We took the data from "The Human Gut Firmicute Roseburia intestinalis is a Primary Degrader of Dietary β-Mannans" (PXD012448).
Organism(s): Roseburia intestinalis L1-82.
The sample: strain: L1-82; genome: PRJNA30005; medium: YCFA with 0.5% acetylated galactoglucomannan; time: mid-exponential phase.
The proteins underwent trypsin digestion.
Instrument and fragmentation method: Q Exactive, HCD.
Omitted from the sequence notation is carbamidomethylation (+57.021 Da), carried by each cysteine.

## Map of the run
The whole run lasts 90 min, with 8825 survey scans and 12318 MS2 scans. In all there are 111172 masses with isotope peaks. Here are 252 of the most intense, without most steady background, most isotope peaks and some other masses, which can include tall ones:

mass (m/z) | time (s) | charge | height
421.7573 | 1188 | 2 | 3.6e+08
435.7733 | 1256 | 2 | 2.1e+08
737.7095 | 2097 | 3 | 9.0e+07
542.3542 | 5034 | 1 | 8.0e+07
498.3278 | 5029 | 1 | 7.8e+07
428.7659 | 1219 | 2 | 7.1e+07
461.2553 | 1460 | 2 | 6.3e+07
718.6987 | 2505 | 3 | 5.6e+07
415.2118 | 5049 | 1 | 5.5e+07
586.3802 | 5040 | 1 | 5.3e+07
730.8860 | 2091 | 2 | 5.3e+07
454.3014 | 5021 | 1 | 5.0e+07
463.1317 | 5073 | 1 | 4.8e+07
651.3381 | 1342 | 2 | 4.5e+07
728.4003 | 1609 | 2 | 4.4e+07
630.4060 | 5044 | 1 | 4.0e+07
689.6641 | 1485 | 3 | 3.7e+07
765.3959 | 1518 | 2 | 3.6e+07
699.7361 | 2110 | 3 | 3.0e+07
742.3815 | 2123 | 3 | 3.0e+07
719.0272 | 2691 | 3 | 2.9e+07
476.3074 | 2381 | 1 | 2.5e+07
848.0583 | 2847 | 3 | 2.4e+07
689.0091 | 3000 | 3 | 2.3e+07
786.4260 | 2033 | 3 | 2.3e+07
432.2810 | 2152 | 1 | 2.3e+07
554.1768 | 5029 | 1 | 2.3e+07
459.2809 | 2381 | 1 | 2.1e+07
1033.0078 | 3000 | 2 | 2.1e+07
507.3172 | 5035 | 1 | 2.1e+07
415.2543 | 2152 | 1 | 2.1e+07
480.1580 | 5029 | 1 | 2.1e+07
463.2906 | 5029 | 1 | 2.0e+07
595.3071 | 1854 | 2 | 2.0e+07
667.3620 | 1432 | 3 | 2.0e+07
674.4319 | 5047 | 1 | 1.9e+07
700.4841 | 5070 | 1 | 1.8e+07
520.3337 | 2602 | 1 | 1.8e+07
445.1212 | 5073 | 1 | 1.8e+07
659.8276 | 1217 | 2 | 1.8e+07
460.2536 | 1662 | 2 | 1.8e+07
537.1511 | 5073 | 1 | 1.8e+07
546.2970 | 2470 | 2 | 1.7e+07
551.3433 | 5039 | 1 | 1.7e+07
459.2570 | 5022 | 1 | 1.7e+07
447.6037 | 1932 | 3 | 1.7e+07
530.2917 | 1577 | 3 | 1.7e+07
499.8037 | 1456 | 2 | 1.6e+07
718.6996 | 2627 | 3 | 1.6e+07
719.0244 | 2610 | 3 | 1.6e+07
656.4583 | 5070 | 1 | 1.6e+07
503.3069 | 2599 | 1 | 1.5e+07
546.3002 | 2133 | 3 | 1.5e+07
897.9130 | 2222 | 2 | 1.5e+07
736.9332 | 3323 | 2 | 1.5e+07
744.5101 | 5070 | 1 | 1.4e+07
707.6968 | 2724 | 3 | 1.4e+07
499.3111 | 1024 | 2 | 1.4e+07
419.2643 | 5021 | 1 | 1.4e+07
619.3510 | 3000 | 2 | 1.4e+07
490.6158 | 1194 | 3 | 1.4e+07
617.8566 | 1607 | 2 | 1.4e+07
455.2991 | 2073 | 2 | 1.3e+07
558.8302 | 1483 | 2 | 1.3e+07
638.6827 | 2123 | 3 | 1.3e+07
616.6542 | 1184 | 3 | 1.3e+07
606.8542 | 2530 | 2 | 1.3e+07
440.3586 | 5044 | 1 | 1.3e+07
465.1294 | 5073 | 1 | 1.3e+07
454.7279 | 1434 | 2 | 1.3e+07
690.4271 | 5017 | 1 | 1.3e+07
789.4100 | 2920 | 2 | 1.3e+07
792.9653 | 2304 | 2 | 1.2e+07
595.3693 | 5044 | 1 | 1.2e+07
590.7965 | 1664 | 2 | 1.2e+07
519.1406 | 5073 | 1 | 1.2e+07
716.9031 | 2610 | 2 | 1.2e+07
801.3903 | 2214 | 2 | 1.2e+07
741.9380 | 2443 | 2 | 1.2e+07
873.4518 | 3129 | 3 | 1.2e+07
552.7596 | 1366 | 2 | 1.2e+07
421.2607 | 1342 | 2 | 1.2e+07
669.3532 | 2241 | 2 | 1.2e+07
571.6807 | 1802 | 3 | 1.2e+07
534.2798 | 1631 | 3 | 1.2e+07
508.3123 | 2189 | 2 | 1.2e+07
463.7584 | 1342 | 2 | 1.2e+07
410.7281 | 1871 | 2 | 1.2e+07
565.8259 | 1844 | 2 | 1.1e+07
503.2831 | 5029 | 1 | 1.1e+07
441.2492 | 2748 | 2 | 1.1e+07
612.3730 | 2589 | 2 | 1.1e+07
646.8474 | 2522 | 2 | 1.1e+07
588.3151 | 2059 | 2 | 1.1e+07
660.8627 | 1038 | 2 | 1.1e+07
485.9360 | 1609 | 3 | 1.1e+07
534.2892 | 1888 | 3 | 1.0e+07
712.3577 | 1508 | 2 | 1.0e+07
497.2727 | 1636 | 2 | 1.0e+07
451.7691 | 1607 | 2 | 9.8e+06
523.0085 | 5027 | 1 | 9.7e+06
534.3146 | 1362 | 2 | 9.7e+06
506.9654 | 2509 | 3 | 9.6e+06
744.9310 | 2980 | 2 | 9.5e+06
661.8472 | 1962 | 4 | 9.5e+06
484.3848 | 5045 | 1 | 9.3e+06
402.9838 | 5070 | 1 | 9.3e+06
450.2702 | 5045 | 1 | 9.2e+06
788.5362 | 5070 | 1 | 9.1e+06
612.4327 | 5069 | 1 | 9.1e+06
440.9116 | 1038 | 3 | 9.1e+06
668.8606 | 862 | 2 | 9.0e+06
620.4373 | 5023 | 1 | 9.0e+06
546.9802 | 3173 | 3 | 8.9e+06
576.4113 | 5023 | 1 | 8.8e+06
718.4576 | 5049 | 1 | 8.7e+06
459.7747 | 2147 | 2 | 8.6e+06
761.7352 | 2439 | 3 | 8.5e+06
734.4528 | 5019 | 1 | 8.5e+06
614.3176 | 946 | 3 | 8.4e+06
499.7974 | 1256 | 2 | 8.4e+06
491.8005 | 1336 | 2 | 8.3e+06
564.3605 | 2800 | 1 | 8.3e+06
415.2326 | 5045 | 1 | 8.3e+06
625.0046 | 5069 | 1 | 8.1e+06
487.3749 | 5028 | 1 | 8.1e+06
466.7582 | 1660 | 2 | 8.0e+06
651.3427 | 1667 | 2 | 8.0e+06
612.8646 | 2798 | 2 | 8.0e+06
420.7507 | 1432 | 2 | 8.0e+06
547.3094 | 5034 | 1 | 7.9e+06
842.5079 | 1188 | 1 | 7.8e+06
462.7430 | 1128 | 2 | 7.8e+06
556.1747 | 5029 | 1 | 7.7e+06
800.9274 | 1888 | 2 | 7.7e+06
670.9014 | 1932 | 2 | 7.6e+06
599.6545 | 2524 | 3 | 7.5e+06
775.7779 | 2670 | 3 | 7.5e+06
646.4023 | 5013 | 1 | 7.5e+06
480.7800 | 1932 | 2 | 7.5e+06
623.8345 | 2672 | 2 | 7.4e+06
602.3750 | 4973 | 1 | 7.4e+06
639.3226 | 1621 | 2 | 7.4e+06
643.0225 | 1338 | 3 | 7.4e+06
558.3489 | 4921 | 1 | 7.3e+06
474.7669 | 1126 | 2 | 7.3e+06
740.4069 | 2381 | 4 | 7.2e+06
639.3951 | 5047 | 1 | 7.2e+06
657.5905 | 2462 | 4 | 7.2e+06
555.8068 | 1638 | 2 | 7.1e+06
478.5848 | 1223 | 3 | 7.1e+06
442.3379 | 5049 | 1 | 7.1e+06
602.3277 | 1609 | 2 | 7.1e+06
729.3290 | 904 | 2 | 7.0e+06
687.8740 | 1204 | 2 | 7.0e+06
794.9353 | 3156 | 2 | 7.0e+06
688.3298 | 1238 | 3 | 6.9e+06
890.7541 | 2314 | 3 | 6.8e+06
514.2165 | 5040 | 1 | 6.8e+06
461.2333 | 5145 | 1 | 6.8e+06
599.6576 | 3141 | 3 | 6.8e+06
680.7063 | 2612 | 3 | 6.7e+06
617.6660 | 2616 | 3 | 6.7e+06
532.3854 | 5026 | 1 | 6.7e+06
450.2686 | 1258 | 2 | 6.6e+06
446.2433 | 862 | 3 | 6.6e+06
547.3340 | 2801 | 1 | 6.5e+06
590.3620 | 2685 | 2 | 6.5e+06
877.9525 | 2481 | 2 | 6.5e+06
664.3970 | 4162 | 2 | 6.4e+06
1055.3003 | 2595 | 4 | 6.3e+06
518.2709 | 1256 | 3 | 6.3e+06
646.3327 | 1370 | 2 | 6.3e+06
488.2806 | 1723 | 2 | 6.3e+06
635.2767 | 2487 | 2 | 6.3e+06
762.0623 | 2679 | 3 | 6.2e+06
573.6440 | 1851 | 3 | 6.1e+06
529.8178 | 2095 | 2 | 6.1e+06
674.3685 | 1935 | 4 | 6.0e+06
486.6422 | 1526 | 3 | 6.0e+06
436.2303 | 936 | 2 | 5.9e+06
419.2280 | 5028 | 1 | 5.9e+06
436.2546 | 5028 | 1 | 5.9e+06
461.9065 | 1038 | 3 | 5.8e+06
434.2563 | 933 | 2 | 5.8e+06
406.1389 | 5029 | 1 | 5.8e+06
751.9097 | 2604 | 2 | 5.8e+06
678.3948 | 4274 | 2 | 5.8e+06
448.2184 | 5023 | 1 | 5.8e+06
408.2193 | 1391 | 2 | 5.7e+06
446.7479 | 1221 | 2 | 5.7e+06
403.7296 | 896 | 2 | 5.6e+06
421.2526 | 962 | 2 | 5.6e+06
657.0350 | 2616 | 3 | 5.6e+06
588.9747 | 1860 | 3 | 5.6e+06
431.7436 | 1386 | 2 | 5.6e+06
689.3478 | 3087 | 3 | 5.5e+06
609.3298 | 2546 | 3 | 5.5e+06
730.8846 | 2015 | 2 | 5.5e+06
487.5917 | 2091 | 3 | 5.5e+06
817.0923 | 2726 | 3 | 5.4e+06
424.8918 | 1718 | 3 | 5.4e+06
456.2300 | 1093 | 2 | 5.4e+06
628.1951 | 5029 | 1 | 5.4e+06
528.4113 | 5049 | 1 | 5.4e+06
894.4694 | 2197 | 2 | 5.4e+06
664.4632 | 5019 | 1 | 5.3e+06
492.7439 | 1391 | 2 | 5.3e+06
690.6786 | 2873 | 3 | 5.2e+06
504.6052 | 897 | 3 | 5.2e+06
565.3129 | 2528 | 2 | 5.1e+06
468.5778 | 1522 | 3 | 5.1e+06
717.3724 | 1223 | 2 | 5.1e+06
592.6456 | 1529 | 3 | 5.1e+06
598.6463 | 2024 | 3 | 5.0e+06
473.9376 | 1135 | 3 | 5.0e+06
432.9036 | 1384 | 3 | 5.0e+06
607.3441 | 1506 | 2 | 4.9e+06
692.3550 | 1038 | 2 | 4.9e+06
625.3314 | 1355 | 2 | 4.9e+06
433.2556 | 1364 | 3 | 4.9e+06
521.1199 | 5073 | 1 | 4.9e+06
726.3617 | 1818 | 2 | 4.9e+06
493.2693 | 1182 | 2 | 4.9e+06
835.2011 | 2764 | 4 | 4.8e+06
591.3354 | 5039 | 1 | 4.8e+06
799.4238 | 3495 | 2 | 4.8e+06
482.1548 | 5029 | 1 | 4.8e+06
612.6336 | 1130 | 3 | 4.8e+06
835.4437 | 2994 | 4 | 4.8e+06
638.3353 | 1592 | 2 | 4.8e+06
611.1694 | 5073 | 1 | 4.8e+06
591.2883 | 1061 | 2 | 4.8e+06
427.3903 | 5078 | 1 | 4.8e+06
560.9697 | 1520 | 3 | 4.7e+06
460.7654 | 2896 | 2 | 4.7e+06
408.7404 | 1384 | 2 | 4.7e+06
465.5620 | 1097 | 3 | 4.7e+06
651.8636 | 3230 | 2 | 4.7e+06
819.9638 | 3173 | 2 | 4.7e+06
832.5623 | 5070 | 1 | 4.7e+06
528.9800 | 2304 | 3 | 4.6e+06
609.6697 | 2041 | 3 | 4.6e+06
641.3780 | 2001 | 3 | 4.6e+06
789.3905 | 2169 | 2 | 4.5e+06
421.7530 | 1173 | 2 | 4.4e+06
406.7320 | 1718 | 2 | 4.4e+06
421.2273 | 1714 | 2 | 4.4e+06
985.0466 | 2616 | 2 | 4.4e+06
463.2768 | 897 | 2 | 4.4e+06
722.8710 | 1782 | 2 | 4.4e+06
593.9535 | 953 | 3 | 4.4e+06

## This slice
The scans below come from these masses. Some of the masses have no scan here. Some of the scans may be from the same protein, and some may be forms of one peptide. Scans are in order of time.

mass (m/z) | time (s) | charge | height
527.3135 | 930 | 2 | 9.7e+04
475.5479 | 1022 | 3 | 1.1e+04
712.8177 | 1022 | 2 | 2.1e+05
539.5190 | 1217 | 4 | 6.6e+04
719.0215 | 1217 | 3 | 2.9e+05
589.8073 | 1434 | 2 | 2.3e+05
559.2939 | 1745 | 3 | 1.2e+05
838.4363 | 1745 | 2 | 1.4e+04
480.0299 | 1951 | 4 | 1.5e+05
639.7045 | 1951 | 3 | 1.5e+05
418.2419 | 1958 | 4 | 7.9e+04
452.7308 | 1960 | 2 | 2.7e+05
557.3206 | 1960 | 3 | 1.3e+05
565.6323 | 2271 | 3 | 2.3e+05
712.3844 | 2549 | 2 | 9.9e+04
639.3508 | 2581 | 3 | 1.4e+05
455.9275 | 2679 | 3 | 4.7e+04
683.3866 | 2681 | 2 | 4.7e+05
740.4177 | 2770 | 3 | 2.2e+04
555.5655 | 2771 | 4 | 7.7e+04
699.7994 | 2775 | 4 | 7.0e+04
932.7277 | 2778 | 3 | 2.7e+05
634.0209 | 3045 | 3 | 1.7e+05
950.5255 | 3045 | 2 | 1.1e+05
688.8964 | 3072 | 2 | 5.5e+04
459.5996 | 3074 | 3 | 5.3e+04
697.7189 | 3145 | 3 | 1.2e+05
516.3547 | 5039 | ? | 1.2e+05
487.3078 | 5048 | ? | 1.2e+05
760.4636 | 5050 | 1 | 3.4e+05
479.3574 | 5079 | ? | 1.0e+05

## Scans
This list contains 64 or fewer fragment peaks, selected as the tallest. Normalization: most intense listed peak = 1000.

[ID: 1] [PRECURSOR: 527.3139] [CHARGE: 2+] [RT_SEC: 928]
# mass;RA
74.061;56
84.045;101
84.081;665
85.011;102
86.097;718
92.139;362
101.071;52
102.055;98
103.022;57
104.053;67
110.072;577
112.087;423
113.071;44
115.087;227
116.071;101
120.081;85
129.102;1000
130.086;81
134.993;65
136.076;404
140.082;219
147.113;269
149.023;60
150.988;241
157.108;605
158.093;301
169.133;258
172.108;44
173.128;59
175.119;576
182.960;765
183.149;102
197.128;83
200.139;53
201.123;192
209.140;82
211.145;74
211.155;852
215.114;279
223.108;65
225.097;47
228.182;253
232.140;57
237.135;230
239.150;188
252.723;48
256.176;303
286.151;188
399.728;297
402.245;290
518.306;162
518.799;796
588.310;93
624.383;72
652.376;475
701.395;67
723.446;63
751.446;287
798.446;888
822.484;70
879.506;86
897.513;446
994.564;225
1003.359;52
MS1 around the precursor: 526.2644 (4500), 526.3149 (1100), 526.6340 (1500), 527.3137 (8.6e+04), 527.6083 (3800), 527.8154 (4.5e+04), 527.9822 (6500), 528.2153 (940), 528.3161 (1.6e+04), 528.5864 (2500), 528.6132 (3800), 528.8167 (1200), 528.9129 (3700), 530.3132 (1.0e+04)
Match: RVPLGEVAGR (0.99)
Peak labels: y8 798.446 | p-NH3++ 518.799 | immonium L/I 86.097 | y1-H2O 157.108 | y1 175.119 | b6 652.376 | y9 897.513 | immonium R-NH3 112.087 | b2 256.176 | y1-NH3 158.093 | y8++ 399.728 | y4 402.245 | b7 751.446 | y2-NH3 215.114 | internal VP-CO 169.133 | a2 228.182 | y3-NH3 286.151 | b2-NH3 239.150 | p-H2O++ 518.306 | internal PL-CO 183.149 | immonium E-H2O 84.045 | immonium E 102.055 | y6 588.310 | b9 879.506 | internal VP 197.128 | internal PL 211.145 | a6 624.383 | b8 822.484 | y7 701.395 | a7 723.446 | y2 232.140

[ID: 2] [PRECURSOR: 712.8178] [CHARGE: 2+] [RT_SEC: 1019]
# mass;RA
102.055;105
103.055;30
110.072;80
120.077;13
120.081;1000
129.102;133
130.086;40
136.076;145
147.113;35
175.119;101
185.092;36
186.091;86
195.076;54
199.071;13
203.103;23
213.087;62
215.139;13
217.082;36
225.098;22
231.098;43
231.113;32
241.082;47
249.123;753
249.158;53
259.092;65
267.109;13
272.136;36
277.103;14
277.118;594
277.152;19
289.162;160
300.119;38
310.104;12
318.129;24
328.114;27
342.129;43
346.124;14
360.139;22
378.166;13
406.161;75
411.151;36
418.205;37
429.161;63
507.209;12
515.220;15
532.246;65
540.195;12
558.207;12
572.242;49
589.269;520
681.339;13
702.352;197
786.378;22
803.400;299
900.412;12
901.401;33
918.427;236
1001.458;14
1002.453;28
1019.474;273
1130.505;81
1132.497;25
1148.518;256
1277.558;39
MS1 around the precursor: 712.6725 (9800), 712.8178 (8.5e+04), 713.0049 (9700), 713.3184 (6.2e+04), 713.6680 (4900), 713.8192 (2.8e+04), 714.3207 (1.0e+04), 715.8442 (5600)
Match: FEETDTLGNENR (0.99)
Peak labels: immonium F 120.081 | a2 249.123 | b2 277.118 | y5 589.269 | y7 803.400 | y9 1019.474 | y10 1148.518 | y8 918.427 | y6 702.352 | y2 289.162 | immonium E 102.055 | y1 175.119 | y10-H2O 1130.505 | b3 406.161 | y4 532.246 | internal EE 259.092 | internal ET-H2O 213.087 | y5-NH3 572.242 | internal EE-H2O 241.082 | internal ET 231.098 | internal EET-H2O 342.129 | y11 1277.558 | internal TDT-H2O 300.119 | y3 418.205 | y2-NH3 272.136 | internal TD 217.082 | y8-NH3 901.401 | y9-NH3 1002.453 | internal ETD-H2O 328.114 | internal TDT 318.129 | internal ET-CO 203.103 | y7-NH3 786.378 | internal EET 360.139 | y4-NH3 515.220 | y9-H2O 1001.458 | internal ETD 346.124 | internal TL 215.139 | a3 378.166 | internal TD-H2O 199.071 | b4 507.209 | y8-H2O 900.412

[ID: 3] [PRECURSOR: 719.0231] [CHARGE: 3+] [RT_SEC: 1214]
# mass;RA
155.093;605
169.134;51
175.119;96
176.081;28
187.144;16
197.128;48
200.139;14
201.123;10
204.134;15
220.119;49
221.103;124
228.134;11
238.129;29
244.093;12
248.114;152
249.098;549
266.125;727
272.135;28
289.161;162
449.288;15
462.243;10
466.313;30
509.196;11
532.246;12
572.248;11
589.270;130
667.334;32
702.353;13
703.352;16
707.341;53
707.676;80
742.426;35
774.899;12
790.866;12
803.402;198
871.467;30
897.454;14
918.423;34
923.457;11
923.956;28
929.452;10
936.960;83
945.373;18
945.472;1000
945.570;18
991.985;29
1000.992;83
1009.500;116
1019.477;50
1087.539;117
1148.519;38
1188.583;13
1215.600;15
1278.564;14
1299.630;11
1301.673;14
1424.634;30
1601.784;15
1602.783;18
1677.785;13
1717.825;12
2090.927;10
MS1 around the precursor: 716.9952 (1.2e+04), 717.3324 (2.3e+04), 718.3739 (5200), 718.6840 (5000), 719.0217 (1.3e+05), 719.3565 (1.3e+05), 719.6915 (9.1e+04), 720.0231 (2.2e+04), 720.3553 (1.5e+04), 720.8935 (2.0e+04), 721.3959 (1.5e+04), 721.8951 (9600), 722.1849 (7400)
Compared with scan 2, this peptide measures about 730.43 Da heavier. Shared peaks include scan 2's y2, y4, y5, y6, y7, y8, y9 and y10.
Match: HQPVIRFEETDTLGNENR (0.99)
Peak labels: y16++ 945.472 | b2 266.125 | b2-NH3 249.098 | y7 803.402 | y2 289.161 | b2-H2O 248.114 | y5 589.270 | y17++ 1009.500 | y1 175.119 | y17-NH3++ 1000.992 | y16-NH3++ 936.960 | internal PV-CO 169.134 | y9 1019.477 | internal PV 197.128 | y10 1148.519 | internal PVIRFE 742.426 | y8 918.423 | y12 1424.634 | internal PVIR 466.313 | a2 238.129 | y2-NH3 272.135 | y6 702.353 | y4 532.246 | internal NE 244.093 | y13++ 790.866 | b13-H2O++ 774.899 | y5-NH3 572.248 | b4 462.243

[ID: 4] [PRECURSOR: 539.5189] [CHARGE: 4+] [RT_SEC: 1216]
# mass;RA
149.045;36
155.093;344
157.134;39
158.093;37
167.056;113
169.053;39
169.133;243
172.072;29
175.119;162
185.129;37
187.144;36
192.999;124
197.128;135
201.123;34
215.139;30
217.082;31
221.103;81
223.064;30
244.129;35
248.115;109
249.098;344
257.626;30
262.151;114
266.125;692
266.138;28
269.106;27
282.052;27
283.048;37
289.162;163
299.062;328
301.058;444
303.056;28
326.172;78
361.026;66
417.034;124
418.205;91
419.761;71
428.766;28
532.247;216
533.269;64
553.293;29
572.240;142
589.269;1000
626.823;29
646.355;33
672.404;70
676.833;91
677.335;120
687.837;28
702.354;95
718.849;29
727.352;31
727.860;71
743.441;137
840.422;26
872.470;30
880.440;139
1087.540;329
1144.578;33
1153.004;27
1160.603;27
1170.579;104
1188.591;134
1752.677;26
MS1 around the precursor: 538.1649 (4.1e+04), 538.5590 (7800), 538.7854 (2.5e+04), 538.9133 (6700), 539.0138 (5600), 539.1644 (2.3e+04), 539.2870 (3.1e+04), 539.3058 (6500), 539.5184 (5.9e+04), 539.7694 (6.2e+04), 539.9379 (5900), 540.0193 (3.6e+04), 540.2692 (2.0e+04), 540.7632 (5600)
Same neutral mass as scan 3, at another charge and at about the same time. The peaks in common include scan 3's b2, y1, y2, y4, y5 and y6.
Match: HQPVIRFEETDTLGNENR (0.90)
Peak labels: y5 589.269 | b2 266.125 | b2-NH3 249.098 | internal PV-CO 169.133 | y4 532.247 | y2 289.162 | y1 175.119 | y5-NH3 572.240 | internal PV 197.128 | b11++ M+1 677.335 | b2-H2O 248.115 | y6 702.354 | y3 418.205 | b11++ 676.833 | y1-NH3 158.093 | internal TL-CO 187.144 | internal TD 217.082 | b12++ 727.352 | internal TL 215.139 | b12-NH3++ 718.849 | internal GN 172.072

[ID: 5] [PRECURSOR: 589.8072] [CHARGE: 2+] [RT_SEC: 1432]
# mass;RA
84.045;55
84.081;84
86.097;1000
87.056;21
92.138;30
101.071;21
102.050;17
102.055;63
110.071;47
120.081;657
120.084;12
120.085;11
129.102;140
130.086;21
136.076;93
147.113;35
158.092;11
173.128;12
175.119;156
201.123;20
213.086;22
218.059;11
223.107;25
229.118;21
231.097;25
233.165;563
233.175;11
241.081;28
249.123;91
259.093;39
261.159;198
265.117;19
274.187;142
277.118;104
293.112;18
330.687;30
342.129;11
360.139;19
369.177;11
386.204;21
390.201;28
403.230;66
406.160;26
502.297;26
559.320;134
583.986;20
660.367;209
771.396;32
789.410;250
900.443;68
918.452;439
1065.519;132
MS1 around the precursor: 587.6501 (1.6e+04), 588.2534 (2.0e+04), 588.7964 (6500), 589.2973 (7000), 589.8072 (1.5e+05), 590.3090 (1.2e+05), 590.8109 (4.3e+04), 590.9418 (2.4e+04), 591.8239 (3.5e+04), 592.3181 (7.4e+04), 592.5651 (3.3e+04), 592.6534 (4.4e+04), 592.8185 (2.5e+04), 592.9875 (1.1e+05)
Match: IFEETGVEVR (0.99)
Peak labels: immonium L/I 86.097 | immonium F 120.081 | a2 233.165 | y8 918.452 | y7 789.410 | y6 660.367 | b2 261.159 | y1 175.119 | y2 274.187 | y5 559.320 | y9 1065.519 | internal FE 277.118 | internal FE-CO 249.123 | y8-H2O 900.443 | y3 403.230 | immonium E 102.055 | immonium E-H2O 84.045 | internal EE 259.093 | y7-H2O 771.396 | y6++ 330.687 | b3 390.201 | internal EE-H2O 241.081 | internal FEE 406.160 | y4 502.297 | internal ET 231.097 | internal ET-H2O 213.086 | internal VE 229.118 | y3-NH3 386.204 | internal VE-CO 201.123 | internal EET 360.139 | y1-NH3 158.092 | internal EET-H2O 342.129

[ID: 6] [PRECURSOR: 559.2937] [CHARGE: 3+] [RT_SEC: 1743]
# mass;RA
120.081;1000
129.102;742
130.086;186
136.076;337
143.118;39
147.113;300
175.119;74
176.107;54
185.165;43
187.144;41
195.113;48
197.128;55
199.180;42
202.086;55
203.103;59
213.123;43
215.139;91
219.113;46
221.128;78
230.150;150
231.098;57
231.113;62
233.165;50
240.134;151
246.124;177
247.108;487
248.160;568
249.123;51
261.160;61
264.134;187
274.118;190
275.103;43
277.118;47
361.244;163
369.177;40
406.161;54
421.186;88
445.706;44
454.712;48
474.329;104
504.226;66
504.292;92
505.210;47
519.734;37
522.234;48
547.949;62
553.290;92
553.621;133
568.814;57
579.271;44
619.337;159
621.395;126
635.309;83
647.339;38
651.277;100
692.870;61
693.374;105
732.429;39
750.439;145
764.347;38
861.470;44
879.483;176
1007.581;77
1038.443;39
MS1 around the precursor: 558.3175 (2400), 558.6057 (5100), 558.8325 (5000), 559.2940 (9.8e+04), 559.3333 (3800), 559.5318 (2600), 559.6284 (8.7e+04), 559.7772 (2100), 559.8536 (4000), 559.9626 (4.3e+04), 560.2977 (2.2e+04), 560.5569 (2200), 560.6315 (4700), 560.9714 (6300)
Match: QYFTEKEEFLITK (0.99)
Peak labels: immonium F 120.081 | y1-H2O 129.102 | y2 248.160 | immonium Y 136.076 | y1 147.113 | b2-H2O 274.118 | a2 264.134 | y1-NH3 130.086 | y7 879.483 | y3 361.244 | y10++ 619.337 | y2-H2O 230.150 | y6 750.439 | p-H2O+++ M+1 553.621 | y5 621.395 | y4 474.329 | b5-H2O 651.277 | y8++ 504.292 | p-H2O+++ 553.290 | internal IT 215.139 | b3-H2O 421.186 | internal FT-CO 221.128 | y8 1007.581 | internal FT-H2O 231.113 | internal FL 261.160 | y11++ 692.870 | internal TE-CO 203.103 | y9++ 568.814 | internal TE 231.098 | internal IT-H2O 197.128 | internal EEF 406.161 | internal FT 249.123 | internal FL-CO 233.165 | b4-H2O 522.234 | b7-H2O++ 454.712 | internal EF 277.118 | y7-H2O 861.470 | b2-NH3 275.103 | internal IT-CO 187.144 | b8-NH3 1038.443 | y6-H2O 732.429

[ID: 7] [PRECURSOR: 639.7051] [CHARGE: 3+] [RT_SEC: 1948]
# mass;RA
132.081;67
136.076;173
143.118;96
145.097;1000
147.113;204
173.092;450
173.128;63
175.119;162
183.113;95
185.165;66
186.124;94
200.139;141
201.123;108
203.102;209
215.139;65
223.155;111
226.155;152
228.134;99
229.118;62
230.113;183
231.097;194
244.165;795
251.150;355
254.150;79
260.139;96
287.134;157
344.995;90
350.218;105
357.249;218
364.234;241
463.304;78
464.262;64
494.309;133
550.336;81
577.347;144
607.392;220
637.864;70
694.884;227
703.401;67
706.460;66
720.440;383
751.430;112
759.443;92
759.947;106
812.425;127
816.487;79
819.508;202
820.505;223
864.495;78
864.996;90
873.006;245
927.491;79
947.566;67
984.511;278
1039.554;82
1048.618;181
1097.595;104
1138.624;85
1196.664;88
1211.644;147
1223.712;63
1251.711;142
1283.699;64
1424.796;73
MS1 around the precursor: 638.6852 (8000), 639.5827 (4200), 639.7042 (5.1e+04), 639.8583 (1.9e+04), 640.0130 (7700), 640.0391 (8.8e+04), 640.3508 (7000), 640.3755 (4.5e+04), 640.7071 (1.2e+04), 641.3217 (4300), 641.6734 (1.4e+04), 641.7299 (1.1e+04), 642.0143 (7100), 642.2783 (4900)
Match: TANLLREEGLNVIHLPK (0.99)
Peak labels: a2 145.097 | y2 244.165 | b2 173.092 | internal IH 251.150 | b9 984.511 | y15++ 873.006 | internal IHL 364.234 | y7 820.505 | y5 607.392 | y3 357.249 | y1 147.113 | b3 287.134 | y2-H2O 226.155 | b11 1211.644 | internal NL-CO 200.139 | y4 494.309 | internal IH-CO 223.155 | y13++ M+1 759.947 | internal VIH 350.218 | b10 1097.595 | internal NL 228.134 | y13++ 759.443 | y15-NH3++ M+1 864.996 | b8 927.491 | internal VIHL 463.304 | y15-NH3++ 864.495 | y6 706.460 | internal NVIH 464.262

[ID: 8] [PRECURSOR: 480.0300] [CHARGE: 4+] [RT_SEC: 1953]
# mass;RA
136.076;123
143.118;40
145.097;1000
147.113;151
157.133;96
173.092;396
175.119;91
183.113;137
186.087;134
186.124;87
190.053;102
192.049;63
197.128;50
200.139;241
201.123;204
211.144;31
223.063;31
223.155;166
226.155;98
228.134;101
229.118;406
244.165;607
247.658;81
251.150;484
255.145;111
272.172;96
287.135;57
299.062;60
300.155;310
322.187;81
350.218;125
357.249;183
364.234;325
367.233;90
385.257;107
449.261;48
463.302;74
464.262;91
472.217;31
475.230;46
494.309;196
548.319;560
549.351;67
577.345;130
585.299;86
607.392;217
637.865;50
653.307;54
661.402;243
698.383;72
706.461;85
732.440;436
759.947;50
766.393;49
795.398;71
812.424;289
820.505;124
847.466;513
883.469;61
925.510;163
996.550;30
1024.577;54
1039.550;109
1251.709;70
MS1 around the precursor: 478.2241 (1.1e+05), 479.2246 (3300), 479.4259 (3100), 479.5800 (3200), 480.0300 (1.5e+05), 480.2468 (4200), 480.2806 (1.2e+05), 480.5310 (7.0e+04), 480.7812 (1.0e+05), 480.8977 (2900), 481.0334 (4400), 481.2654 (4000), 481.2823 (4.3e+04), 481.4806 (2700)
Same neutral mass as scan 7, at another charge and at about the same time. The peaks in common include that scan's b3, y1, y2, y3, y4, y5, y6 and y7.
Match: TANLLREEGLNVIHLPK (0.99)
Peak labels: a2 145.097 | y2 244.165 | b2 173.092 | internal IHL 364.234 | internal EGL 300.155 | y5 607.392 | y4 494.309 | y3 357.249 | y1 147.113 | internal VIH 350.218 | y7 820.505 | y2-H2O 226.155 | internal NVIH 464.262 | y6 706.461 | y4++ 247.658 | internal VIHL 463.302 | b3 287.135 | internal REEG 472.217

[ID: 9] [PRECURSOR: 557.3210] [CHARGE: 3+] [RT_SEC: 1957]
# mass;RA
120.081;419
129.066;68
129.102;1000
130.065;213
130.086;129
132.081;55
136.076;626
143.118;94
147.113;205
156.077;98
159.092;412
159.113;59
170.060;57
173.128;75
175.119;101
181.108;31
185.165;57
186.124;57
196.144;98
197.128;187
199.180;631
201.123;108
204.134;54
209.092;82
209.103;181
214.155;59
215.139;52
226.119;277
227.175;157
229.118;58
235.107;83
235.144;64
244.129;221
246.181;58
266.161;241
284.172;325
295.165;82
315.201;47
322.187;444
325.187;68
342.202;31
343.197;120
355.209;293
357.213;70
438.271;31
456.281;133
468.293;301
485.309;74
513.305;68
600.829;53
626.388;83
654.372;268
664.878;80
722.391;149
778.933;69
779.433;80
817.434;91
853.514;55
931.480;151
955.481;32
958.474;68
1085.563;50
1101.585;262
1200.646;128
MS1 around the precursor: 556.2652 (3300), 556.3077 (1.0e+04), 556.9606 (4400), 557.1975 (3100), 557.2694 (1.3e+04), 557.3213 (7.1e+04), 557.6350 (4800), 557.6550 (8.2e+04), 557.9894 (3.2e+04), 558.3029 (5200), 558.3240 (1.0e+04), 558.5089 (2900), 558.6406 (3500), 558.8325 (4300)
Match: ILDKVGINYWLAHK (0.99)
Peak labels: y1-H2O 129.102 | a2 199.180 | immonium Y 136.076 | internal LAH 322.187 | immonium W 159.092 | y2 284.172 | y4 468.293 | y3 355.209 | y5 654.372 | y9 1101.585 | y2-H2O 266.161 | internal DK 244.129 | y1 147.113 | internal AH 209.103 | b2 227.175 | y7 931.480 | y12++ 722.391 | internal LDKV 456.281 | y1-NH3 130.086 | y10 1200.646 | internal DKV 343.197 | internal LD-CO 201.123 | y6 817.434 | b6 626.388 | y11++ 664.878 | y13++ M+1 779.433 | internal LDK 357.213 | y13++ 778.933 | internal LD 229.118 | b8 853.514 | y10++ 600.829 | internal AH-CO 181.108 | b3 342.202

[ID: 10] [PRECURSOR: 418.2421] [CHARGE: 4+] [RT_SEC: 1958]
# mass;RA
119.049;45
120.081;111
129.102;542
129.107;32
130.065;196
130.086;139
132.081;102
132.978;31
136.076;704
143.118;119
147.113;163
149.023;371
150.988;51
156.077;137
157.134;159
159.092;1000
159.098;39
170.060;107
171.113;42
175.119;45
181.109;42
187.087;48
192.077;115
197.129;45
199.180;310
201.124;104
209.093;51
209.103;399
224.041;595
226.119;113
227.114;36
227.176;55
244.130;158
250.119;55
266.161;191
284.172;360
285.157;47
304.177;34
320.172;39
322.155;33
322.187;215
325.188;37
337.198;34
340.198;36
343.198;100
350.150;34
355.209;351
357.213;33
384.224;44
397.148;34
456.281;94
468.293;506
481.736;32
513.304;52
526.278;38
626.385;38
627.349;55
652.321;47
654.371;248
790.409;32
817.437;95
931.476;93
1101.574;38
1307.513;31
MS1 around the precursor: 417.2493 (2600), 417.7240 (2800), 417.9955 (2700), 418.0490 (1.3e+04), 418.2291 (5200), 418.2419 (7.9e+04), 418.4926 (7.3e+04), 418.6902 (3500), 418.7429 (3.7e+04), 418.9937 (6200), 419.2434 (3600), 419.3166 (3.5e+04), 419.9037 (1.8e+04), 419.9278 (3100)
Same neutral mass as scan 9, in a different charge state and at about the same time. Recurring here: scan 9's y1, y2, y3, y4, y5, y6, y7 and y9.
Match: ILDKVGINYWLAHK (0.99)
Peak labels: immonium W 159.092 | immonium Y 136.076 | y1-H2O 129.102 | y4 468.293 | internal AH 209.103 | y2 284.172 | y3 355.209 | a2 199.180 | y5 654.371 | internal LAH 322.187 | y2-H2O 266.161 | y1 147.113 | internal DK 244.130 | y1-NH3 130.086 | internal GI-CO 143.118 | internal DKV 343.198 | y6 817.437 | internal LDKV 456.281 | y7 931.476 | b2 227.176 | internal GIN 285.157 | internal VGIN 384.224 | internal AH-CO 181.109 | internal GI 171.113 | b6 626.385 | y9 1101.574 | y3-H2O 337.198 | internal YW 350.150 | internal LDK 357.213 | internal YW-CO 322.155

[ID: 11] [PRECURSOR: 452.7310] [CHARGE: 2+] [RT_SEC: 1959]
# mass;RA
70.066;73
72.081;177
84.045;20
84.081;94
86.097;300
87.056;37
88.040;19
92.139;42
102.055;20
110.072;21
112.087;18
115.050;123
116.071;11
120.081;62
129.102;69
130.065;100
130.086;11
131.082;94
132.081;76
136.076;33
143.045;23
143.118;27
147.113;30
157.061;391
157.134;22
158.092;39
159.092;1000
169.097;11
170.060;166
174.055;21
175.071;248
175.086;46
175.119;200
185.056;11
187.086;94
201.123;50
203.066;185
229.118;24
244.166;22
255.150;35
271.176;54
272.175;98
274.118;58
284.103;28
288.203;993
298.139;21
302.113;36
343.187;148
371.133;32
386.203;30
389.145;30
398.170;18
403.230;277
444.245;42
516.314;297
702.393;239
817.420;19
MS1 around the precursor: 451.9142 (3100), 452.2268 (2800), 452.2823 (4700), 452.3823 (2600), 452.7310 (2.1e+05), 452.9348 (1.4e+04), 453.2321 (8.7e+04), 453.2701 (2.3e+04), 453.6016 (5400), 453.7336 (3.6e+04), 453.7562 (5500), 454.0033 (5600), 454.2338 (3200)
Match: SDWIDLR (0.99)
Peak labels: immonium W 159.092 | y2 288.203 | immonium L/I 86.097 | y4 516.314 | y3 403.230 | a2 175.071 | y5 702.393 | y1 175.119 | b2 203.066 | y5-NH3++ 343.187 | internal DW-CO 274.118 | y2-NH3 271.176 | internal ID-CO 201.123 | y1-NH3 158.092 | internal DW 302.113 | b3-H2O 371.133 | y3-NH3 386.203 | b3 389.145 | internal ID 229.118 | y6 817.420 | immonium D 88.040 | immonium R-NH3 112.087 | b2-H2O 185.056

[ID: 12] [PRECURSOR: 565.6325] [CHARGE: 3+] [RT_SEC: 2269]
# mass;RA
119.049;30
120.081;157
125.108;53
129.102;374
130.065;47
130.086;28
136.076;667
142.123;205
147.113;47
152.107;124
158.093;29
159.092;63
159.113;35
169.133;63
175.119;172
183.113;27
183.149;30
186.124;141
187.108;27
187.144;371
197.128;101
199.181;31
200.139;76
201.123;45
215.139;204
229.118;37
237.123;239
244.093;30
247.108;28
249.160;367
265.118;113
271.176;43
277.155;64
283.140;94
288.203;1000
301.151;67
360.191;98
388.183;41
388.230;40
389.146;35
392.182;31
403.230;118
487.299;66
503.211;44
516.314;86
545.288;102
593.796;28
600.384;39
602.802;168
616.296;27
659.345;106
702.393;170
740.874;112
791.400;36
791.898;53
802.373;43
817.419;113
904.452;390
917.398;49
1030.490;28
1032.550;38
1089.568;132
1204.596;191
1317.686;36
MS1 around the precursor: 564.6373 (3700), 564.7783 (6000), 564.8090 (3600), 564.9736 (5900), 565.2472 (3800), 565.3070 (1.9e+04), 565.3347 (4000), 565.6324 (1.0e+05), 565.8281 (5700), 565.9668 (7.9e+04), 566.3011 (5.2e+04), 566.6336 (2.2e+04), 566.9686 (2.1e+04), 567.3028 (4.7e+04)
Relative to scan 11, the neutral mass is about 790.43 Da heavier. The peaks in common include scan 11's y1, y2, y3, y4, y5 and y6.
Match: LTYIDGKSDWIDLR (0.99)
Peak labels: y2 288.203 | immonium Y 136.076 | y7 904.452 | a2 187.144 | internal YI-CO 249.160 | internal TY-CO 237.123 | b2 215.139 | y10 1204.596 | y1 175.119 | y5 702.393 | y10++ 602.802 | internal GK 186.124 | y9 1089.568 | y3 403.230 | internal TY 265.118 | y6 817.419 | y12++ 740.874 | y11++ 659.345 | y9++ 545.288 | b2-H2O 197.128 | b3-H2O 360.191 | y4 516.314 | internal DGK 301.151 | internal YI 277.155 | immonium W 159.092 | y13++ M+1 791.898 | internal ID-CO 201.123 | y2-NH3 271.176 | internal DGKS 388.183 | y8 1032.550 | internal ID 229.118 | y11 1317.686 | y13++ 791.400 | internal SDW 389.146 | internal YID 392.182 | y1-NH3 158.093 | internal TY-H2O 247.108 | y10-H2O++ 593.796

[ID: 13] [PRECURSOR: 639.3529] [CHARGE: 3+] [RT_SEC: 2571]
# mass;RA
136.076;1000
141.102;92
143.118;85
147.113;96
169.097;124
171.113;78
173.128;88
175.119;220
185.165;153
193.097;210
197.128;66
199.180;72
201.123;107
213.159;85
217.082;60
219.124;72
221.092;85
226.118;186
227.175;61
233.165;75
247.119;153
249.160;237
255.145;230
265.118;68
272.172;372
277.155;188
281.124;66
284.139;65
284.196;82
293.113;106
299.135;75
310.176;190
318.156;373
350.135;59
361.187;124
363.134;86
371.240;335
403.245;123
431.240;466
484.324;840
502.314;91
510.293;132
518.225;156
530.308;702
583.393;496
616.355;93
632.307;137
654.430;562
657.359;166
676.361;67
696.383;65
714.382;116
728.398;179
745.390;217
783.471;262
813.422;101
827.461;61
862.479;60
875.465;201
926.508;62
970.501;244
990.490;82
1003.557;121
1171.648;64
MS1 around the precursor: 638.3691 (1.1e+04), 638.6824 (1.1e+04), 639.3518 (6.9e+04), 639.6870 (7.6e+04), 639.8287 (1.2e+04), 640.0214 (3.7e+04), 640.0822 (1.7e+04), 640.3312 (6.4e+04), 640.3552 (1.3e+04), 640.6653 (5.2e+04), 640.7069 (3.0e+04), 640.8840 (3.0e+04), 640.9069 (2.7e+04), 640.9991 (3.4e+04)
Match: LGVSM(+15.99)QLPAGYEAVIVPR (0.99)
Peak labels: immonium Y 136.076 | y4 484.324 | y6 654.430 | y5 583.393 | y2 272.172 | y3 371.240 | y7 783.471 | b10 970.501 | y2-NH3 255.145 | y1 175.119 | b7 745.390 | internal GY-CO 193.097 | internal PAG 226.118 | internal PAGYE 518.225 | internal VI-CO 185.165 | b6 632.307 | internal PA 169.097 | y9 1003.557 | internal YE 293.113 | internal PA-CO 141.102 | internal SM(+15.99)Q 363.134 | a2 143.118 | internal VI 213.159 | internal GY 221.092 | internal AVI 284.196 | b2 171.113 | internal YE-CO 265.118 | internal VP 197.128 | y11 1171.648 | internal GYE 350.135

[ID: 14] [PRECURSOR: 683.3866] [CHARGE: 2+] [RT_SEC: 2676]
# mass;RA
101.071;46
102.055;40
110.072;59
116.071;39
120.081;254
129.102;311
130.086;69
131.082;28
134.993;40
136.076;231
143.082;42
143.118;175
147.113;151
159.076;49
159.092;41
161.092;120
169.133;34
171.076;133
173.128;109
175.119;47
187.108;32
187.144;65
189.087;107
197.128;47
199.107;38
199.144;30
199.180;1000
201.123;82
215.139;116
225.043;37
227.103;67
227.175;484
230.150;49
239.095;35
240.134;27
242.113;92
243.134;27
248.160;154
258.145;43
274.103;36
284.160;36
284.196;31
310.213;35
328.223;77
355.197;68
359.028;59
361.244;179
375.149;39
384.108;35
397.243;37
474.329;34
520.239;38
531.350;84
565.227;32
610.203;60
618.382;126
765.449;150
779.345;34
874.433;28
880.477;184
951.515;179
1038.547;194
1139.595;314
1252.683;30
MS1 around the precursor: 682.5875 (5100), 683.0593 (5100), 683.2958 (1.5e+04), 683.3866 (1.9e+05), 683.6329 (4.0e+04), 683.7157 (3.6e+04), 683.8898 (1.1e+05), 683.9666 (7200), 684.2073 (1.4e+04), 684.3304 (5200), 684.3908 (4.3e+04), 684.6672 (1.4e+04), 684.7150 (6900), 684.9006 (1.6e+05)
Match: LLTSADFSGILTK (0.99)
Peak labels: a2 199.180 | b2 227.175 | y11 1139.595 | y1-H2O 129.102 | immonium F 120.081 | y10 1038.547 | y8 880.477 | y3 361.244 | y9 951.515 | y2 248.160 | y1 147.113 | y7 765.449 | internal TS-H2O 171.076 | y6 618.382 | internal TS-CO 161.092 | internal LT 215.139 | internal TS 189.087 | y5 531.350 | b3 328.223 | y1-NH3 130.086 | internal LT-CO 187.144 | internal SA 159.076 | y2-H2O 230.150 | internal LT-H2O 197.128 | internal SGI 258.145 | internal TSAD 375.149 | b4-H2O 397.243 | internal SAD 274.103 | b3-H2O 310.213 | y4 474.329 | internal GIL 284.196 | y12 1252.683 | b9-H2O 874.433 | internal SA-CO 131.082 | internal SGI-H2O 240.134

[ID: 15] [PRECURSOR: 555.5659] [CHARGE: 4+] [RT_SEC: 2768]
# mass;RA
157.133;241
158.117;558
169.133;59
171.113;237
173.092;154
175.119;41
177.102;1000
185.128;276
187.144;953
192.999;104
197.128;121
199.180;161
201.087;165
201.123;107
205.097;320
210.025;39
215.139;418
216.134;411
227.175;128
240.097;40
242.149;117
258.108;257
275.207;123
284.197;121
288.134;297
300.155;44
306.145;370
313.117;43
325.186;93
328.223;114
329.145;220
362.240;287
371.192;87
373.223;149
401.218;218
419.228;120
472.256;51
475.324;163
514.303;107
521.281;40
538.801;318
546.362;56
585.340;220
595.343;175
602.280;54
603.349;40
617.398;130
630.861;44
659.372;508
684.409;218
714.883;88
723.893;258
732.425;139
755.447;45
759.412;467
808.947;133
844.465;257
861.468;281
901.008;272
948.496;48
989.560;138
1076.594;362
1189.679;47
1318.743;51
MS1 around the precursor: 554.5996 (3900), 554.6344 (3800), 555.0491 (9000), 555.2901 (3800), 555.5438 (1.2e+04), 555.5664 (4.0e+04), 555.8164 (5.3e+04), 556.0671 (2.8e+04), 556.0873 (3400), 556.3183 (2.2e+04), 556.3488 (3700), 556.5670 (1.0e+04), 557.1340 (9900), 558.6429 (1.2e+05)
Match: GFTILAVAEGAISKEDAALSKK (0.99)
Peak labels: a2 177.102 | internal TI-CO 187.144 | y13++ 659.372 | y15++ 759.412 | internal TI 215.139 | internal SK 216.134 | b3 306.145 | y10 1076.594 | b2 205.097 | y10++ 538.801 | b3-H2O 288.134 | y3 362.240 | y8 861.468 | internal LA 185.128 | y18++ 901.008 | y14++ 723.893 | internal AEG 258.108 | y17++ 844.465 | internal LA-CO 157.133 | internal AV 171.113 | b6-H2O 585.340 | internal AEGA 329.145 | b7-H2O 684.409 | b4-H2O 401.218 | y11++ 595.343 | internal AE 201.087 | y4 475.324 | internal IL-CO 199.180 | internal AE-CO 173.092 | y7 732.425 | y9 989.560 | y16++ 808.947 | y6 617.398 | internal IL 227.175 | y2 275.207 | internal TI-H2O 197.128 | internal LAV 284.197 | b4 419.228 | internal AVA 242.149 | internal TIL 328.223 | internal IS 201.123 | b5-H2O 514.303 | y14-H2O++ 714.883 | internal AVAE 371.192 | y5 546.362 | y11 1189.679 | b8-H2O 755.447 | internal VAE 300.155 | y12++ 630.861 | internal AEG-H2O 240.097 | b6 603.349

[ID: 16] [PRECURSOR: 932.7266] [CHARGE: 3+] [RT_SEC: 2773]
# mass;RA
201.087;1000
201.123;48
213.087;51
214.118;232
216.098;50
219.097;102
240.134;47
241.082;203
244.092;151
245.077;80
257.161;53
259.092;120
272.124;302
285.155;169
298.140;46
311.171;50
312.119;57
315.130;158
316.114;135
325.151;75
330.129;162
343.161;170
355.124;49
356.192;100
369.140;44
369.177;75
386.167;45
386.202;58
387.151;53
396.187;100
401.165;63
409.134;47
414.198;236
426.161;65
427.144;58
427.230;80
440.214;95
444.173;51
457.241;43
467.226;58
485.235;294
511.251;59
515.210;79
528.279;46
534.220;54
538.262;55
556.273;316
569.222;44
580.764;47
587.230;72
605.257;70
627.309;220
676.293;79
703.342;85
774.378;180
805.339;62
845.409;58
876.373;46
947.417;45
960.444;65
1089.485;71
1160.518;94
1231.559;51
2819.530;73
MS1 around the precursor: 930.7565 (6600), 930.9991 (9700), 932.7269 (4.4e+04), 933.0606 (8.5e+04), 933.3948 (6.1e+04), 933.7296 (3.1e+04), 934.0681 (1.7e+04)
Match: AAAAEAAAFADEAAEAEDSTAENEAAEEA (0.90)
Peak labels: y2-H2O 201.087 | b7 556.273 | internal AAE 272.124 | b6 485.235 | b5 414.198 | b3 214.118 | b8 627.309 | internal EE-H2O 241.082 | b9 774.378 | internal AAAE 343.161 | b4 285.155 | y3-H2O 330.129 | internal AEN 315.130 | internal EN 244.092 | internal ADE 316.114 | internal EE 259.092 | y2 219.097 | b5-H2O 396.187 | b13 1160.518 | internal DE 245.077 | b12 1089.485 | b11 960.444 | y4-H2O 401.165 | b10 845.409 | b6-H2O 467.226 | a5 386.202 | b7-H2O 538.262 | a4 257.161 | internal ADEA 387.151 | b14 1231.559 | internal AENE 444.173 | internal EN-CO 216.098 | a7 528.279 | internal NEAA 386.167 | a6 457.241

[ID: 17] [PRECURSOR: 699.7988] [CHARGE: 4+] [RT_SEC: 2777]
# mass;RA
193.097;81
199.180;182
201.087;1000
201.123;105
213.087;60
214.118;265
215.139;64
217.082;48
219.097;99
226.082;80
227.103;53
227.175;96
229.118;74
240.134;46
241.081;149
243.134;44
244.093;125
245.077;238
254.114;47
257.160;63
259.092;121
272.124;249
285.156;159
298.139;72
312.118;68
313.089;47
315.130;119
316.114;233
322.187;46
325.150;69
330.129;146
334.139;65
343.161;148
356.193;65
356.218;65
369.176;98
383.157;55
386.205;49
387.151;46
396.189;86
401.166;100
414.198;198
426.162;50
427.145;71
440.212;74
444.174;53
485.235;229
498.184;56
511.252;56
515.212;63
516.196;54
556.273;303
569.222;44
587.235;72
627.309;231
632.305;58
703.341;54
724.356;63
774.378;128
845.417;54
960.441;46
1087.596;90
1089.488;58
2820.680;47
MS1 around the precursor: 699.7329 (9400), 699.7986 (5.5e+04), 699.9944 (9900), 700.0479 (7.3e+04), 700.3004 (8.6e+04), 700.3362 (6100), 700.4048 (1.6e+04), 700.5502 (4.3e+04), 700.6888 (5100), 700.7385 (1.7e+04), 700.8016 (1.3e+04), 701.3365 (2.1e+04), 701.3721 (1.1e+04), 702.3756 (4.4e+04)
Same neutral mass as scan 16, at another charge and at about the same time. The peaks in common include scan 16's b6, b7, b8, b9, b10, b11, b12 and y2.
Match: AAAAEAAAFADEAAEAEDSTAENEAAEEA (0.90)
Peak labels: y2-H2O 201.087 | b7 556.273 | b3 214.118 | internal AAE 272.124 | internal DE 245.077 | internal ADE 316.114 | b8 627.309 | b6 485.235 | b5 414.198 | b4 285.156 | internal EE-H2O 241.081 | internal AAAE 343.161 | y3-H2O 330.129 | b9 774.378 | internal EN 244.093 | internal EE 259.092 | internal AEN 315.130 | y4-H2O 401.166 | y2 219.097 | b5-H2O 396.189 | internal EN-H2O 226.082 | internal FAD 334.139 | a4 257.160 | b12 1089.488 | b10 845.417 | internal AENE 444.174 | a5 386.205 | internal DE-CO 217.082 | internal AAE-H2O 254.114 | internal ADEA 387.151 | b11 960.441

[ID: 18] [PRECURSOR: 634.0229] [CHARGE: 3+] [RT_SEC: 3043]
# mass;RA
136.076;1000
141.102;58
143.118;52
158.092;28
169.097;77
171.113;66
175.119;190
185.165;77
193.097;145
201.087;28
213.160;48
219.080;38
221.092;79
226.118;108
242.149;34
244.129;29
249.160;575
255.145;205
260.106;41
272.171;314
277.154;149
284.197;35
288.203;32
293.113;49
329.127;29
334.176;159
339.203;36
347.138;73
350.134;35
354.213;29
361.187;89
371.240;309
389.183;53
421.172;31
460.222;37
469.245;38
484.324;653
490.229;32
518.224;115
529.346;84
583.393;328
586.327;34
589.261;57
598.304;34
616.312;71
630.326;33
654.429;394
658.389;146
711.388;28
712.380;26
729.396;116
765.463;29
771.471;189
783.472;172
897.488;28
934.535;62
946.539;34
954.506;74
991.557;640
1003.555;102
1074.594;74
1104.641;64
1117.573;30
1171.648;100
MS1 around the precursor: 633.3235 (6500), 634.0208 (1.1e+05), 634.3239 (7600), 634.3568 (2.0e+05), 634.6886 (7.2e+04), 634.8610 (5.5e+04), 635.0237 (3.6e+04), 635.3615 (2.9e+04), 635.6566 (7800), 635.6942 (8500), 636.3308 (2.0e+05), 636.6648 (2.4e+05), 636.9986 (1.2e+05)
Against scan 13, this peptide measures about 15.99 Da lighter. Shared peaks include scan 13's y2, y3, y4, y5, y6, y7, y9 and y11. Moved by the same mass: scan 13's b6 to 616.312, b7 to 729.396, b10 to 954.506.
Match: LGVSMQLPAGYEAVIVPR (0.90)
Peak labels: immonium Y 136.076 | y4 484.324 | y6 654.429 | y5 583.393 | y2 272.171 | y3 371.240 | y2-NH3 255.145 | y1 175.119 | y7 783.472 | internal GY-CO 193.097 | b7 729.396 | internal PAGYE 518.224 | internal PAG 226.118 | y9 1003.555 | y11 1171.648 | internal GY 221.092 | internal PA 169.097 | internal VI-CO 185.165 | b10 954.506 | y10 1074.594 | internal SMQ 347.138 | b6 616.312 | b2 171.113 | internal PA-CO 141.102 | internal PAGYEA 589.261 | internal PAGY 389.183 | a2 143.118 | internal YE 293.113 | internal VI 213.160 | internal MQ 260.106 | internal SM 219.080 | internal SMQL 460.222 | b4-H2O 339.203 | internal AVI 284.197 | internal GYE 350.134 | y8 946.539 | b6-H2O 598.304 | internal QL 242.149 | y11++ 586.327 | internal AGYE 421.172 | b11 1117.573 | y7-H2O 765.463 | internal GVS 244.129 | y3-NH3 354.213 | internal SMQ-H2O 329.127 | b7-H2O 711.388 | internal EA 201.087 | y1-NH3 158.092 | b9 897.488
Another precursor seems to contribute: YLGYLEQLLR, 2+, precursor 634.36. Ions: b2 277.154 | y2 288.203 | b3 334.176 | y4 529.346 | y5 658.389 | y6 771.471 | y7 934.535 | y8 991.557 | y9 1104.641

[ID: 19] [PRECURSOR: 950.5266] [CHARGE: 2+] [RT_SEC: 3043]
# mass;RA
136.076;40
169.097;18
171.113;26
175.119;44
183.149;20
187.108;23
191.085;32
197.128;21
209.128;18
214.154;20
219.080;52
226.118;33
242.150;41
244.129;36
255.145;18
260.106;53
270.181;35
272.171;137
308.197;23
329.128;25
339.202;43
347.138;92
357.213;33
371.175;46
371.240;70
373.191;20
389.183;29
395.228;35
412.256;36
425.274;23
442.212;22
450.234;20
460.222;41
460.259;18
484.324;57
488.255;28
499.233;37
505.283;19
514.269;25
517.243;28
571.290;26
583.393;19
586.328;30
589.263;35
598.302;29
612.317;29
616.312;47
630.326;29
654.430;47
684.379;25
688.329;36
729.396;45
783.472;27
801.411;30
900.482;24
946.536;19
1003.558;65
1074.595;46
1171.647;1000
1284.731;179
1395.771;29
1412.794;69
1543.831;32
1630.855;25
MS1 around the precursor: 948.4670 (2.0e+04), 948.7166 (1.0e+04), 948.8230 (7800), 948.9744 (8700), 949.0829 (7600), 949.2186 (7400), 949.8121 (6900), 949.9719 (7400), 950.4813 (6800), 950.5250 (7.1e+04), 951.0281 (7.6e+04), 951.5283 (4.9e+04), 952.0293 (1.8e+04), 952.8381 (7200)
Same neutral mass as scan 18, in a different charge state and at about the same time. Recurring here: scan 18's y5, y6, y7, y8, y9, y10, y11 and y11++.
Match: LGVSMQLPAGYEAVIVPR (0.99)
Peak labels: y11 1171.647 | y12 1284.731 | y2 272.171 | internal SMQ 347.138 | y3 371.240 | y13 1412.794 | y9 1003.558 | y4 484.324 | internal MQ 260.106 | internal SM 219.080 | b6 616.312 | y6 654.430 | y10 1074.595 | b7 729.396 | y1 175.119 | b4-H2O 339.202 | internal QL 242.150 | internal SMQL 460.222 | immonium Y 136.076 | internal GVS 244.129 | b3 270.181 | internal PAGYEA 589.263 | b4 357.213 | internal PAG 226.118 | internal SM-CO 191.085 | y14 1543.831 | y11++ 586.328 | y13-NH3 1395.771 | b6-H2O 598.302 | internal PAGY 389.183 | b5 488.255 | y7 783.472 | b2 171.113 | internal SMQ-H2O 329.128 | y15 1630.855 | internal VS 187.108 | internal VP 197.128 | internal QL-CO 214.154 | internal MQL 373.191 | y5 583.393 | y8 946.536 | internal PA 169.097 | y2-NH3 255.145 | a5 460.259

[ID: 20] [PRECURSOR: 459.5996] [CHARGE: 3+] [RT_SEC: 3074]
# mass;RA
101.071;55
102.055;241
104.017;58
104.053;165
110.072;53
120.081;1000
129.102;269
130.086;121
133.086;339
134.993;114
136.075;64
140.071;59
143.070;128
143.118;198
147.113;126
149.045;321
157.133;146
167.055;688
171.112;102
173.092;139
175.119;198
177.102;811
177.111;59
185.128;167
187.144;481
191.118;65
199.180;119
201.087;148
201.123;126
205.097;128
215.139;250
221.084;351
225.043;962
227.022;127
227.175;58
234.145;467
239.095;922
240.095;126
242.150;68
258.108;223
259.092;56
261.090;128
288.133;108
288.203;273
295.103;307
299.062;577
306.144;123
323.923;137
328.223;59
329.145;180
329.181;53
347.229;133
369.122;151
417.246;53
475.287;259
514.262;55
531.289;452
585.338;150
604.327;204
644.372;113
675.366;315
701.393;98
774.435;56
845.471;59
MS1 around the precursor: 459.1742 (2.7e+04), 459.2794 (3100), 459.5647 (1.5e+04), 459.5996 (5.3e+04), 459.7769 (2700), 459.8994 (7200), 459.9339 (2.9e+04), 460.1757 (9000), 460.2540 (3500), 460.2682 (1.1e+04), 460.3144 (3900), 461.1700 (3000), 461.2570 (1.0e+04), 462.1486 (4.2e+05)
Compared with scan 15, the neutral mass is about 842.46 Da lighter. Shared peaks include that scan's b2 and b3. Moved by the same mass: scan 15's y11 to 347.229 (y3 here).
Match: GFTILAVAEGAISK (0.99)
Peak labels: immonium F 120.081 | a2 177.102 | y2 234.145 | y7 675.366 | y1-H2O 129.102 | y5 475.287 | immonium E 102.055 | internal AEG 258.108 | y6 604.327 | internal AEGA 329.145 | b6-H2O 585.338 | y3 347.229 | b2 205.097 | y1 147.113 | y4-NH3++ 201.123 | b3 306.144 | y1-NH3 130.086 | b3-H2O 288.133 | internal AVA 242.150 | y9 845.471 | internal TIL 328.223 | y8 774.435 | y7-H2O++ 329.181

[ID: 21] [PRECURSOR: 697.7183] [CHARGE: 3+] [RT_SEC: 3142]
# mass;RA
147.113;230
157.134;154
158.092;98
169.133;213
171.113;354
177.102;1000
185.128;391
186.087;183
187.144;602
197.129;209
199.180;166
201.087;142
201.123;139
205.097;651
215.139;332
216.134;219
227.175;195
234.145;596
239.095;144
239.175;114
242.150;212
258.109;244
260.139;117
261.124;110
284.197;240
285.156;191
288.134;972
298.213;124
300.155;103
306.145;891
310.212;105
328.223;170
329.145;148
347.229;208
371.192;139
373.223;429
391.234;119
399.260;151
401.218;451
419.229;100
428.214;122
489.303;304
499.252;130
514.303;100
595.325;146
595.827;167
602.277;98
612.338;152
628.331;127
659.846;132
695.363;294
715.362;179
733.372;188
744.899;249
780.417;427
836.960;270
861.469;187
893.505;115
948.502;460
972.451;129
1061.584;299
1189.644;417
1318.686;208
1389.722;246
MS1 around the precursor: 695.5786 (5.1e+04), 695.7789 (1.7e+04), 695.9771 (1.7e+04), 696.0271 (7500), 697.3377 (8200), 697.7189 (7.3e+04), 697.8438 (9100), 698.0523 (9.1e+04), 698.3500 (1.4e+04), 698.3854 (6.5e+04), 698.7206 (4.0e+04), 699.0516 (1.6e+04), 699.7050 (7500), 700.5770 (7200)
Relative to scan 15, the neutral mass is about 128.10 Da lighter. The peaks in common include that scan's b2, b3 and b4. Moved by the same mass: scan 15's y3 to 234.145 (y2 here), y4 to 347.229 (y3 here), y6 to 489.303 (y5 here), y8 to 733.372 (y7 here), y9 to 861.469 (y8 here).
Match: GFTILAVAEGAISKEDAALSK (0.99)
Peak labels: a2 177.102 | b3-H2O 288.134 | b3 306.145 | b2 205.097 | internal TI-CO 187.144 | y2 234.145 | y9 948.502 | b4-H2O 401.218 | y16++ 780.417 | y12 1189.644 | internal LA 185.128 | internal AV 171.113 | internal TI 215.139 | y5 489.303 | y10 1061.584 | y14++ 695.363 | y17++ 836.960 | y15++ 744.899 | y14 1389.722 | internal AEG 258.109 | internal LAV 284.197 | y1 147.113 | y2-H2O 216.134 | internal AVA 242.150 | internal TI-H2O 197.129 | y13 1318.686 | y3 347.229 | internal IL 227.175 | y7 733.372 | y8 861.469 | y7-H2O 715.362 | internal TIL 328.223 | y12++ M+1 595.827 | internal IL-CO 199.180 | internal LA-CO 157.134 | internal TILA 399.260 | internal AEGA 329.145 | y12++ 595.325 | internal AE 201.087 | internal AVAE 371.192 | y4-NH3++ 201.123 | y13++ 659.846 | internal ILA 298.213 | a4 391.234 | y18++ 893.505 | internal TIL-H2O 310.212 | internal VAE 300.155 | b5-H2O 514.303 | b4 419.229

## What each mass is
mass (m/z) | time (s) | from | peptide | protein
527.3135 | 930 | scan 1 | RVPLGEVAGR | pfkA
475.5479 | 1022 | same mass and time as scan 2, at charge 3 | FEETDTLGNENR | dut
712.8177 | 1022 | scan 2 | FEETDTLGNENR | dut
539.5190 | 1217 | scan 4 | HQPVIRFEETDTLGNENR | dut
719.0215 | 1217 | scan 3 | HQPVIRFEETDTLGNENR | dut
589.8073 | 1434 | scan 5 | IFEETGVEVR | pfkA
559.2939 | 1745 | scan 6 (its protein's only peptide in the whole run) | QYFTEKEEFLITK | Radical SAM-linked protein (C7G7S6) (rests on one peptide)
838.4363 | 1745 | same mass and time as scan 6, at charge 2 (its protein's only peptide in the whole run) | QYFTEKEEFLITK | Radical SAM-linked protein (C7G7S6) (rests on one peptide)
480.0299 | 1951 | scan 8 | TANLLREEGLNVIHLPK | pfkA
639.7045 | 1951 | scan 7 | TANLLREEGLNVIHLPK | pfkA
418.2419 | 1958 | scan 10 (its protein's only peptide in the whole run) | ILDKVGINYWLAHK | LALBA of Bos taurus, a contaminant (rests on one peptide)
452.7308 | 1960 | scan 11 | SDWIDLR | dut
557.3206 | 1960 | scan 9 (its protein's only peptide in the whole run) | ILDKVGINYWLAHK | LALBA of Bos taurus, a contaminant (rests on one peptide)
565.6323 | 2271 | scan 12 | LTYIDGKSDWIDLR | dut
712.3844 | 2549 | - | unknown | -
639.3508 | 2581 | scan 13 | LGVSM(+15.99)QLPAGYEAVIVPR | dut
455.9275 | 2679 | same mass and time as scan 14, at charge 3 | LLTSADFSGILTK | pfkA
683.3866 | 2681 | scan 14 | LLTSADFSGILTK | pfkA
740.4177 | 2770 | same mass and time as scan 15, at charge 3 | GFTILAVAEGAISKEDAALSKK | pfkA
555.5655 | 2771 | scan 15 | GFTILAVAEGAISKEDAALSKK | pfkA
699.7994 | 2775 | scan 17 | AAAAEAAAFADEAAEAEDSTAENEAAEEA | DUF1490 domain-containing protein (C7GCS8)
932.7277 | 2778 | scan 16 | AAAAEAAAFADEAAEAEDSTAENEAAEEA | DUF1490 domain-containing protein (C7GCS8)
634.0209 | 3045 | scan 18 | LGVSMQLPAGYEAVIVPR | dut
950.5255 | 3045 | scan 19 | LGVSMQLPAGYEAVIVPR | dut
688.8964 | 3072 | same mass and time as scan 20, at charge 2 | GFTILAVAEGAISK | pfkA
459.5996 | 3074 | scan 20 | GFTILAVAEGAISK | pfkA
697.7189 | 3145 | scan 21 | GFTILAVAEGAISKEDAALSK | pfkA
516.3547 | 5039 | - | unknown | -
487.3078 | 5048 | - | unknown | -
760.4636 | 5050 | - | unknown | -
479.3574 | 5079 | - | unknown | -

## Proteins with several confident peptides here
- Scans 1, 5, 7, 8, 14, 15, 20 and 21: 7 peptides of ATP-dependent 6-phosphofructokinase (pfkA, C7GFD6). These scans cover residues 61-73, 125-141, 231-252, 274-283 and 333-342 of its 365 residues.
- Scans 2, 3, 4, 11, 12, 13, 18 and 19: 5 peptides of dUTP diphosphatase (dut, C7GGC8). These scans cover residues 18-31, 48-65 and 120-137 of its 146 residues.